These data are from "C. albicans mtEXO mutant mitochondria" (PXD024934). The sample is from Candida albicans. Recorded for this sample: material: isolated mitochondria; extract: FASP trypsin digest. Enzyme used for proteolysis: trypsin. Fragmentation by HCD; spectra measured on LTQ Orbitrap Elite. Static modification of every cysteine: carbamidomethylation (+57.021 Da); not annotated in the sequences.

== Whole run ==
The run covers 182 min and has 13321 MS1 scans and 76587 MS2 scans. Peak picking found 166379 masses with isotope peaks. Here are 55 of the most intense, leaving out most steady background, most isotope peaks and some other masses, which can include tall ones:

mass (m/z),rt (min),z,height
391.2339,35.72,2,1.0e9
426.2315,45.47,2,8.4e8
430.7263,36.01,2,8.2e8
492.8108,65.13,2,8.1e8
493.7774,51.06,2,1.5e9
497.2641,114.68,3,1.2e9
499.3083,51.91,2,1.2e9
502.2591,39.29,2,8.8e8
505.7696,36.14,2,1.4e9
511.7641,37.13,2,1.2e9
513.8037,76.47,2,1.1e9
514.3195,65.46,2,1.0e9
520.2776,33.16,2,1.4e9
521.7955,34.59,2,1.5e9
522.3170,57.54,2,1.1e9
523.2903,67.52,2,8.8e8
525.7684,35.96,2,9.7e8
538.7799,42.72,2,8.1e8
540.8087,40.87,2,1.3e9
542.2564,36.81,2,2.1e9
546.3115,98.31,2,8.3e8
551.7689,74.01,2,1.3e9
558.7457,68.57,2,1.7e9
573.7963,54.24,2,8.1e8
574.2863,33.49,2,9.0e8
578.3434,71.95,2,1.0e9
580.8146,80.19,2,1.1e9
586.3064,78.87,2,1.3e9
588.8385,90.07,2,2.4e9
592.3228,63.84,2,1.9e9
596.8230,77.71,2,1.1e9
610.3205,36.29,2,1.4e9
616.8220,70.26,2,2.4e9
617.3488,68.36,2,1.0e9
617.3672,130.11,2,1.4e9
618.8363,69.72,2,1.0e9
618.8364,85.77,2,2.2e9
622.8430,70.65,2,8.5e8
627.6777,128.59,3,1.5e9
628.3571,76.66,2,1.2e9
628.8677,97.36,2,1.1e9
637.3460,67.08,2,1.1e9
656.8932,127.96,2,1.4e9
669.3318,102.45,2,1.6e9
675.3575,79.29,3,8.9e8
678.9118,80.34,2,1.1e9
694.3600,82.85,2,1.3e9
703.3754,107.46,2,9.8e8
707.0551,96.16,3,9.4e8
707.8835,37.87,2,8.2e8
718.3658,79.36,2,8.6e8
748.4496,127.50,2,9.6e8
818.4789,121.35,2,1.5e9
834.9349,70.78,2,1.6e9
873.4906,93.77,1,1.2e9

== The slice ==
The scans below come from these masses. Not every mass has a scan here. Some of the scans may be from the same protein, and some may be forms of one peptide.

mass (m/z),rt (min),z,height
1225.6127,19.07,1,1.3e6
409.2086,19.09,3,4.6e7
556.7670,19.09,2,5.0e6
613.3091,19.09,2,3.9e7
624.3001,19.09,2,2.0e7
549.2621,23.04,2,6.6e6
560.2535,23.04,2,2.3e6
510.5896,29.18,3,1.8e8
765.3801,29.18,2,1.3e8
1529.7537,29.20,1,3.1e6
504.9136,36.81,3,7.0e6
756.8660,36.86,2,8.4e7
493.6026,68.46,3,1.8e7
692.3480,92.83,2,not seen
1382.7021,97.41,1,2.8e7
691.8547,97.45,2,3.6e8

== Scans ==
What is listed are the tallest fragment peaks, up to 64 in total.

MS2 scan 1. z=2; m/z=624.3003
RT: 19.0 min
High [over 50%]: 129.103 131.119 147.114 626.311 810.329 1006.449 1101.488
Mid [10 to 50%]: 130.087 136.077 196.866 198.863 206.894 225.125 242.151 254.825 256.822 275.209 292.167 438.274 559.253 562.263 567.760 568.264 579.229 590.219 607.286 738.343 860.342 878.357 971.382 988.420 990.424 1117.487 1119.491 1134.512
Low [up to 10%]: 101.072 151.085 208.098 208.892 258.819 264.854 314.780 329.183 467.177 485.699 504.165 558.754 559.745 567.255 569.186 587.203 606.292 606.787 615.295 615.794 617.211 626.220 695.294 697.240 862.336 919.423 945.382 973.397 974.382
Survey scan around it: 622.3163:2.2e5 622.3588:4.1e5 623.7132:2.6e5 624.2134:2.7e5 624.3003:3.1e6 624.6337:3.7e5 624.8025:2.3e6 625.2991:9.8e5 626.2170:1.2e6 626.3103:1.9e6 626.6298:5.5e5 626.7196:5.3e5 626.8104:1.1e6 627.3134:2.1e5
Peak assignments:
101.072 → imm(Q)
129.103 → y_1-H2O
130.087 → y_1-NH3
136.077 → imm(Y)
147.114 → y_1
225.125 → b_2-NH3
242.151 → b_2
275.209 → y_2
292.167 → internal YK
329.183 → b_3
438.274 → y_3
558.754 → y_9-H2O++
567.760 → y_9++
568.264 → y_9++ isotope
615.295 → precursor-H2O++
615.794 → precursor-NH3++
810.329 → b_7
919.423 → y_7
973.397 → b_8
1006.449 → y_8
1101.488 → b_9
1117.487 → y_9-NH3
1134.512 → y_9
Match: LQSNTEDYKK + a sodium ion in place of a proton (+21.982 Da) (site open) - 90%

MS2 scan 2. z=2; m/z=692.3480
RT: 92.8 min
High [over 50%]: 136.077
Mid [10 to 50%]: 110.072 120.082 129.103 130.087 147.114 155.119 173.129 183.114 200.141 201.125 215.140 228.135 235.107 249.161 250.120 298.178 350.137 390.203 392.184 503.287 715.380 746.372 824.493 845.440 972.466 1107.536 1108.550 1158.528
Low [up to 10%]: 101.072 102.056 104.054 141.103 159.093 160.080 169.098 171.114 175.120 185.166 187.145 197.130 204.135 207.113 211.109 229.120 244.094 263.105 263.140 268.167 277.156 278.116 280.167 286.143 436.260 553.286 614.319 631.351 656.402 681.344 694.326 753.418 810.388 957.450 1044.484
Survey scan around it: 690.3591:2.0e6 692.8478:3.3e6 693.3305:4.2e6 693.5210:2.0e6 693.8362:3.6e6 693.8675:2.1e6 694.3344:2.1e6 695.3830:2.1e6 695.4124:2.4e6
Peak assignments:
101.072 → imm(Q)
102.056 → imm(E)
120.082 → imm(F)
129.103 → y_1-H2O
130.087 → y_1-NH3
136.077 → imm(Y)
147.114 → y_1
204.135 → y_2
244.094 → internal GEG
249.161 → a_2
277.156 → b_2
390.203 → y_4
392.184 → b_3
503.287 → y_5
614.319 → y_6-NH3
631.351 → y_6
746.372 → y_7
845.440 → y_8
1107.536 → y_10
1108.550 → y_10 isotope
Match: YIDFVN[Deamidated]QLGEGK - 98%

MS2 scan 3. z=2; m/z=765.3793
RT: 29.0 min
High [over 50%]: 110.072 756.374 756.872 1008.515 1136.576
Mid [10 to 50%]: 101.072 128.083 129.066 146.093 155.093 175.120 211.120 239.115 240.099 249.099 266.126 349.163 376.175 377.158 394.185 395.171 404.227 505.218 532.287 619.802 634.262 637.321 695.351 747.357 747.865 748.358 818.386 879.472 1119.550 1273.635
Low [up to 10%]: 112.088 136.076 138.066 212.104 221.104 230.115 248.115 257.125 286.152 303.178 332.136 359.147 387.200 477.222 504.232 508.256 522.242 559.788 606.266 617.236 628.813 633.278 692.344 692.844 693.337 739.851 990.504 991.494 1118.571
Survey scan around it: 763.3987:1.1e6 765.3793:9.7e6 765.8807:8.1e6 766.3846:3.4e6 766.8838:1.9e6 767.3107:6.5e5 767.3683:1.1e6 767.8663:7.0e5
Peak assignments:
101.072 → a_1
110.072 → imm(H)
112.088 → imm(R-NH3)
136.076 → imm(Y)
175.120 → y_1
212.104 → internal QT-H2O
230.115 → internal QT
239.115 → b_2-H2O
240.099 → b_2-NH3
257.125 → b_2
266.126 → internal QH
286.152 → y_2-NH3
303.178 → y_2
376.175 → b_3-H2O
377.158 → b_3-NH3
387.200 → y_3-NH3
394.185 → b_3
395.171 → internal HQE
404.227 → y_3
504.232 → b_4-H2O
505.218 → b_4-NH3
508.256 → internal HQEL
522.242 → b_4
532.287 → y_4
559.788 → y_9-H2O++
628.813 → y_10-NH3++
633.278 → b_5-H2O
634.262 → b_5-NH3
637.321 → y_10++
692.344 → y_11-H2O++
692.844 → y_11-H2O++ isotope
695.351 → y_5
756.374 → precursor-H2O++
756.872 → precursor-NH3++
818.386 → b_7-NH3
879.472 → y_7
990.504 → y_8-H2O
991.494 → y_8-NH3
1008.515 → y_8
1118.571 → y_9-H2O
1119.550 → y_9-NH3
1136.576 → y_9
1273.635 → y_10
Match: QQHQELAYQTQR - 99%

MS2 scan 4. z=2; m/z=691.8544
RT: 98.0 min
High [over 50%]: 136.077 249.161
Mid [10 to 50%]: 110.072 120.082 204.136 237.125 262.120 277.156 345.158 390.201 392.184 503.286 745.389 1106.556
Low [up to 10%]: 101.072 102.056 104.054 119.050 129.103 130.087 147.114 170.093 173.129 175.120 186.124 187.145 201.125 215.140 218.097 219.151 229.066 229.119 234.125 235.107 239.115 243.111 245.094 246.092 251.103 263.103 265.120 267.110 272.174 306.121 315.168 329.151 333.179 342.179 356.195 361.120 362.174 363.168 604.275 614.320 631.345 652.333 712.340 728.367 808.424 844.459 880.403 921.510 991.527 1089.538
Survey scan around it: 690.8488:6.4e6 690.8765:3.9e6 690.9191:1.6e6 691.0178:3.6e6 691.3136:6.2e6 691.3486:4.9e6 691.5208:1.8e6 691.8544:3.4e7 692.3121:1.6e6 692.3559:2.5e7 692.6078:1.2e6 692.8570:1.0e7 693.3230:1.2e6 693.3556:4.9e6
Compared with scan 2, this peptide measures about 0.99 Da lighter. The peaks in common include that scan's b_2, b_3, y_1, y_2, y_4, y_5 and y_6. Moved by the same mass: scan 2's y_7 to 745.389, y_8 to 844.459, y_10 to 1106.556.
Peak assignments:
101.072 → imm(Q)
102.056 → imm(E)
120.082 → imm(F)
129.103 → y_1-H2O
130.087 → y_1-NH3
136.077 → imm(Y)
147.114 → y_1
186.124 → y_2-H2O
201.125 → internal ID-CO
204.136 → y_2
229.119 → internal ID
235.107 → internal DF-CO
243.111 → internal NQ
249.161 → a_2
263.103 → internal DF
277.156 → b_2
315.168 → y_3-H2O
333.179 → y_3
342.179 → internal VNQ
356.195 → internal NQL
362.174 → internal DFV
390.201 → y_4
392.184 → b_3
503.286 → y_5
614.320 → y_6-NH3
631.345 → y_6
728.367 → y_7-NH3
745.389 → y_7
844.459 → y_8
991.527 → y_9
1089.538 → y_10-NH3
1106.556 → y_10
Match: YIDFVNQLGEGK - 99%

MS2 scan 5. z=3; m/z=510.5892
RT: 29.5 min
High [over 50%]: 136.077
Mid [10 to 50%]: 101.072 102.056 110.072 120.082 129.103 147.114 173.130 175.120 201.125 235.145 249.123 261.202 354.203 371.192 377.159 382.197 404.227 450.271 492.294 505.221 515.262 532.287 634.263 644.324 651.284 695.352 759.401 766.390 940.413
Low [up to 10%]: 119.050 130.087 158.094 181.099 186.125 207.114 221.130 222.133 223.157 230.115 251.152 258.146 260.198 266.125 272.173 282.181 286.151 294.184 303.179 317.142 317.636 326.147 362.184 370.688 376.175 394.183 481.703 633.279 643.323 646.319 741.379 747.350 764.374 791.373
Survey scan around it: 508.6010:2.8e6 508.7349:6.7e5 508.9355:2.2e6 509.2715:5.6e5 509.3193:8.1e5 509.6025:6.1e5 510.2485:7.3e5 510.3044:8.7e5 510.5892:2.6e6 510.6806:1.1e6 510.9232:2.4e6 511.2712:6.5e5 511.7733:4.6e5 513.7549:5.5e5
The same neutral mass as scan 3, in a different charge state. The peaks in common include that scan's b_3, y_1, y_2, y_3, y_4 and y_5.
Peak assignments:
101.072 → a_1
102.056 → imm(E)
110.072 → imm(H)
136.077 → imm(Y)
158.094 → y_1-NH3
175.120 → y_1
230.115 → internal QT
266.125 → internal QH
286.151 → y_2-NH3
303.179 → y_2
317.142 → b_5-H2O++
317.636 → b_5-NH3++
326.147 → b_5++
371.192 → internal QEL
376.175 → b_3-H2O
377.159 → b_3-NH3
394.183 → b_3
404.227 → y_3
505.221 → b_4-NH3
515.262 → y_4-NH3
532.287 → y_4
633.279 → b_5-H2O
634.263 → b_5-NH3
651.284 → b_5
695.352 → y_5
747.350 → b_6-NH3
764.374 → b_6
766.390 → y_6
Match: QQHQELAYQTQR - 99%

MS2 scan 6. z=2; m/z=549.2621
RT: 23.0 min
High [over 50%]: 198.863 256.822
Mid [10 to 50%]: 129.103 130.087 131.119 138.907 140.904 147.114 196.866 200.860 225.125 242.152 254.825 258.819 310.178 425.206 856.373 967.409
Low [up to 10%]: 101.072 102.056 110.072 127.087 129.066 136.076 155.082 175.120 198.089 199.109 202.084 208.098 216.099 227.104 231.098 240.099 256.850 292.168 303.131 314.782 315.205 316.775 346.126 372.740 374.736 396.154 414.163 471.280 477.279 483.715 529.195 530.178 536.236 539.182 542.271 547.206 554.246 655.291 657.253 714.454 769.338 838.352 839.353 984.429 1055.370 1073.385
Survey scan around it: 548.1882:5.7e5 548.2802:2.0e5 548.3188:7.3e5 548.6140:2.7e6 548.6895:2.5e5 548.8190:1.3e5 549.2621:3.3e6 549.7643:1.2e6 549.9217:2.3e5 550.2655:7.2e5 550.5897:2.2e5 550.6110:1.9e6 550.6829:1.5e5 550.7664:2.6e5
Against scan 1, this peptide measures about 150.08 Da lighter. Recurring here: that scan's b_2 and y_1. Shifted by that mass: that scan's y_7 to 769.338 (y_6 here), y_8 to 856.373 (y_7 here), y_9 to 984.429 (y_8 here).
Peak assignments:
101.072 → imm(Q)
102.056 → imm(E)
129.103 → y_1-H2O
130.087 → y_1-NH3
136.076 → imm(Y)
147.114 → y_1
225.125 → b_2-NH3
242.152 → b_2
292.168 → y_2-H2O
303.131 → internal SNT
310.178 → y_2
346.126 → internal TED
425.206 → y_3
483.715 → y_8-H2O++
536.236 → y_4-H2O
554.246 → y_4
655.291 → y_5
769.338 → y_6
839.353 → y_7-NH3
856.373 → y_7
967.409 → y_8-NH3
984.429 → y_8
Match: LQSNTEDYK - 99%

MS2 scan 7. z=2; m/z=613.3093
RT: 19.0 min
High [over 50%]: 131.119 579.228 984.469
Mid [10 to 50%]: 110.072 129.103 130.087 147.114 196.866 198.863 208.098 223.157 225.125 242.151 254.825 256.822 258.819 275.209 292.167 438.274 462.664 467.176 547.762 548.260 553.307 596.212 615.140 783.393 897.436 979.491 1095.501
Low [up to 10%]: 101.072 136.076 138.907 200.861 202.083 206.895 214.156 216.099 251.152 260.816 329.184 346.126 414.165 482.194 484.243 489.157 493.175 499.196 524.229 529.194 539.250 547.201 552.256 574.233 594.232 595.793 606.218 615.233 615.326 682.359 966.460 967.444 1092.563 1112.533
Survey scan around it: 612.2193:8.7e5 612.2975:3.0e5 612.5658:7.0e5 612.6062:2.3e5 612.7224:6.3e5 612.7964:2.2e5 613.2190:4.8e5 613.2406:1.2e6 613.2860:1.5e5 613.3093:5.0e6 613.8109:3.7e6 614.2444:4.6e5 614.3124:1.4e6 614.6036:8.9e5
Relative to scan 1, this peptide measures about 21.98 Da lighter. Recurring here: scan 1's b_2, b_3, y_1, y_2 and y_3. Shifted by that mass: that scan's y_7 to 897.436, y_8 to 984.469, y_9 to 1112.533.
Peak assignments:
101.072 → imm(Q)
129.103 → y_1-H2O
130.087 → y_1-NH3
136.076 → imm(Y)
147.114 → y_1
214.156 → a_2
225.125 → b_2-NH3
242.151 → b_2
275.209 → y_2
329.184 → b_3
346.126 → internal TED
438.274 → y_3
547.762 → y_9-H2O++
548.260 → y_9-NH3++
553.307 → y_4
783.393 → y_6
897.436 → y_7
966.460 → y_8-H2O
967.444 → y_8-NH3
984.469 → y_8
1095.501 → y_9-NH3
1112.533 → y_9
Match: LQSNTEDYKK - 99%

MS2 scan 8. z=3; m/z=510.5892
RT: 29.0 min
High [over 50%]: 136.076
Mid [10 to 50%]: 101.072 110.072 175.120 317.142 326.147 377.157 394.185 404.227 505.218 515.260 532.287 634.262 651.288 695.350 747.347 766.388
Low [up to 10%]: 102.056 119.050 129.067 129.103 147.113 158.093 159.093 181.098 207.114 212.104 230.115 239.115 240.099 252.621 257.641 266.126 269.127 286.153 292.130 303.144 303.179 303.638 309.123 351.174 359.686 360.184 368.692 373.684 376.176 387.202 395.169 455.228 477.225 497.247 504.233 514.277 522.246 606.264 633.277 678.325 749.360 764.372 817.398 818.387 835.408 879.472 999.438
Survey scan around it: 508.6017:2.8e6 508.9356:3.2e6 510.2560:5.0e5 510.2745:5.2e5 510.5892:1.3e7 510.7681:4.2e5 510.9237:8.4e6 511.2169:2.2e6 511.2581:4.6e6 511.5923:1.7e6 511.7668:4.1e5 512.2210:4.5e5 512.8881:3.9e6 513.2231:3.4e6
Same precursor as scan 5. Shared peaks include scan 5's b_5++, b_6, y_1, y_2, y_3, y_4, y_5 and y_6.
Peak assignments:
101.072 → a_1
102.056 → imm(E)
110.072 → imm(H)
136.076 → imm(Y)
158.093 → y_1-NH3
175.120 → y_1
212.104 → internal QT-H2O
230.115 → internal QT
239.115 → b_2-H2O
240.099 → b_2-NH3
252.621 → b_4-H2O++
257.641 → y_4-H2O++
266.126 → internal QH
286.153 → y_2-NH3
292.130 → internal YQ
303.179 → y_2
317.142 → b_5-H2O++
326.147 → b_5++
373.684 → b_6-H2O++
376.176 → b_3-H2O
377.157 → b_3-NH3
387.202 → y_3-NH3
394.185 → b_3
395.169 → internal HQE
404.227 → y_3
504.233 → b_4-H2O
505.218 → b_4-NH3
514.277 → y_4-H2O
515.260 → y_4-NH3
522.246 → b_4
532.287 → y_4
633.277 → b_5-H2O
634.262 → b_5-NH3
651.288 → b_5
678.325 → b_11++
695.350 → y_5
747.347 → b_6-NH3
749.360 → y_6-NH3
764.372 → b_6
766.388 → y_6
817.398 → b_7-H2O
818.387 → b_7-NH3
835.408 → b_7
879.472 → y_7
Match: QQHQELAYQTQR - 99%

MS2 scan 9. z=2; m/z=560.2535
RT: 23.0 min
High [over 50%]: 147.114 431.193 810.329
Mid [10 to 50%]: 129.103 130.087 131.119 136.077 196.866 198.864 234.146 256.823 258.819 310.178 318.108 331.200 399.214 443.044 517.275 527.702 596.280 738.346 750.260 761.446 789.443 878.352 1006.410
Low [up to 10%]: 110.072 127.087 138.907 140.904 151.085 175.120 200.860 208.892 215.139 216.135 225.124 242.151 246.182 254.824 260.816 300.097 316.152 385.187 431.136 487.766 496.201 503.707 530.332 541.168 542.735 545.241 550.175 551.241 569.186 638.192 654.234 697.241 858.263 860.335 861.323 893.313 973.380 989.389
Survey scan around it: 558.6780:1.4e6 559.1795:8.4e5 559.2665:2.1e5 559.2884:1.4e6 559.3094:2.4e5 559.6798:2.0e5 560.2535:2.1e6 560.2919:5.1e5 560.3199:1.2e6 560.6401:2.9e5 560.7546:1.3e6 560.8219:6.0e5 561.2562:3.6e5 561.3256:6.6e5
Relative to scan 6, the neutral mass is about 21.98 Da heavier. Recurring here: scan 6's b_2, y_1 and y_2. Shifted by that mass: that scan's y_7 to 878.352, y_8 to 1006.410.
Peak assignments:
129.103 → y_1-H2O
130.087 → y_1-NH3
136.077 → imm(Y)
147.114 → y_1
225.124 → b_2-NH3
242.151 → b_2
310.178 → y_2
431.193 → internal QSNT
503.707 → y_8++
551.241 → precursor-H2O++
810.329 → b_7
860.335 → y_7-H2O
861.323 → y_7-NH3
878.352 → y_7
973.380 → b_8
989.389 → y_8-NH3
1006.410 → y_8
Match: LQSNTEDYK + a sodium ion in place of a proton (+21.982 Da) (site open) - 90%

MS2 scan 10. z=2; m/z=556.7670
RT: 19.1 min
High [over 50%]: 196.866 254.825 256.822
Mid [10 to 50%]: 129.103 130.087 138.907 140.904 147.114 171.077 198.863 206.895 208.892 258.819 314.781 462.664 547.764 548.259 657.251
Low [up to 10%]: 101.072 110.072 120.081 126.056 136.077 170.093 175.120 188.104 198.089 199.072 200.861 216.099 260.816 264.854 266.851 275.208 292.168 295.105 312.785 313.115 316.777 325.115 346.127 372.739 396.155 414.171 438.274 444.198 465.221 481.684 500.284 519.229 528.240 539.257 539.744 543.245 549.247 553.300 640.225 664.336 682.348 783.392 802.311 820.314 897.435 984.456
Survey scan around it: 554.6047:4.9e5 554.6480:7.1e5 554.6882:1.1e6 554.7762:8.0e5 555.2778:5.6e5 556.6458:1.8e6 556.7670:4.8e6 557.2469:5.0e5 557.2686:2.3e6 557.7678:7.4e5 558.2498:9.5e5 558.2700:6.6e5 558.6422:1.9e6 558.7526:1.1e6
Relative to scan 7, the neutral mass is about 113.08 Da lighter. The two peak together, so the shorter may have broken off the longer in the ion source. Recurring here: scan 7's y_1, y_2, y_3, y_4, y_6 and y_7. Moved by the same mass: that scan's b_3 to 216.099 (b_2 here).
Peak assignments:
101.072 → a_1
129.103 → y_1-H2O
130.087 → y_1-NH3
136.077 → imm(Y)
147.114 → y_1
188.104 → a_2
198.089 → b_2-H2O
199.072 → b_2-NH3
216.099 → b_2
275.208 → y_2
313.115 → b_3-NH3
346.127 → internal TED
438.274 → y_3
547.764 → precursor-H2O++
548.259 → precursor-NH3++
553.300 → y_4
657.251 → b_6-H2O
664.336 → y_5-H2O
682.348 → y_5
783.392 → y_6
820.314 → b_7-H2O
897.435 → y_7
Match: QSNTEDYKK - 99%

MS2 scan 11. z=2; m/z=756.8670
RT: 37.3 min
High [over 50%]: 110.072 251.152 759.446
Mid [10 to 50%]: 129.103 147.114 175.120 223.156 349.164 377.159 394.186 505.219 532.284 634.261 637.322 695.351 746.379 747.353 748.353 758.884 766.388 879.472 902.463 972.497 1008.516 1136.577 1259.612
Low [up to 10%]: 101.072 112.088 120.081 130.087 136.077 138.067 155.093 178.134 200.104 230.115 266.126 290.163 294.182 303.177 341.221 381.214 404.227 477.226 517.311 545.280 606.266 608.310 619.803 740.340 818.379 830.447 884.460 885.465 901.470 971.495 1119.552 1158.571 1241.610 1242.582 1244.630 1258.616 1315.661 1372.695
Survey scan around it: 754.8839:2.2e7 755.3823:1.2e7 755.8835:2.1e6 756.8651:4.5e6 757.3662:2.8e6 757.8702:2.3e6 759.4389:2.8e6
Against scan 3, this peptide measures about 17.02 Da lighter. The peaks in common include that scan's y_2, y_3, y_4, y_5, y_7, y_8, y_9 and y_10++. Shifted by that mass: that scan's b_3 to 377.159, b_4 to 505.219.
Peak assignments:
101.072 → imm(Q)
110.072 → imm(H)
112.088 → imm(R-NH3)
136.077 → imm(Y)
175.120 → y_1
230.115 → internal QT
266.126 → internal QH
303.177 → y_2
349.164 → a_3
377.159 → b_3
394.186 → internal QHQ
404.227 → y_3
477.226 → a_4
505.219 → b_4
532.284 → y_4
606.266 → a_5
634.261 → b_5
637.322 → y_10++
695.351 → y_5
747.353 → b_6
748.353 → precursor-NH3++
766.388 → y_6
818.379 → b_7
879.472 → y_7
1008.516 → y_8
1119.552 → y_9-NH3
1136.577 → y_9
Match: [Gln->pyro-Glu]-QQHQELAYQTQR - 99%

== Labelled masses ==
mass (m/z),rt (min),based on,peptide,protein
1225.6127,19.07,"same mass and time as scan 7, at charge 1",LQSNTEDYKK,a variant or close relative of CSP37
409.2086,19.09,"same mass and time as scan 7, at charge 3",LQSNTEDYKK,a variant or close relative of CSP37
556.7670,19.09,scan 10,QSNTEDYKK,a variant or close relative of CSP37
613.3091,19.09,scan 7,LQSNTEDYKK,a variant or close relative of CSP37
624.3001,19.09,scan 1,"LQSNTEDYKK plus a sodium ion in place of a proton (+21.982 Da), site not determined",a variant or close relative of CSP37
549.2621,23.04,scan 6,LQSNTEDYK,a variant or close relative of CSP37
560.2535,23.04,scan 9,"LQSNTEDYK plus a sodium ion in place of a proton (+21.982 Da), site not determined",a variant or close relative of CSP37
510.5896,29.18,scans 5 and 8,QQHQELAYQTQR,CSP37
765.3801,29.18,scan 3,QQHQELAYQTQR,CSP37
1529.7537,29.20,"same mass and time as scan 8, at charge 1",QQHQELAYQTQR,CSP37
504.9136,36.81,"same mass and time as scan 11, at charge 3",[Gln->pyro-Glu]-QQHQELAYQTQR,CSP37
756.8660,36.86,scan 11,[Gln->pyro-Glu]-QQHQELAYQTQR,CSP37
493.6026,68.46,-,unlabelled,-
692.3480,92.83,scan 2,YIDFVN[Deamidated]QLGEGK,a variant or close relative of CSP37
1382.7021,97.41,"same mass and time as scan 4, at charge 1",YIDFVNQLGEGK,a variant or close relative of CSP37
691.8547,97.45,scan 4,YIDFVNQLGEGK,a variant or close relative of CSP37

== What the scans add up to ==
- Scans 1, 2, 3, 4, 5, 6, 7, 8, 9, 10 and 11: 5 peptides of 37 kDa cell surface protein (CSP37, P53707) or of its close relatives.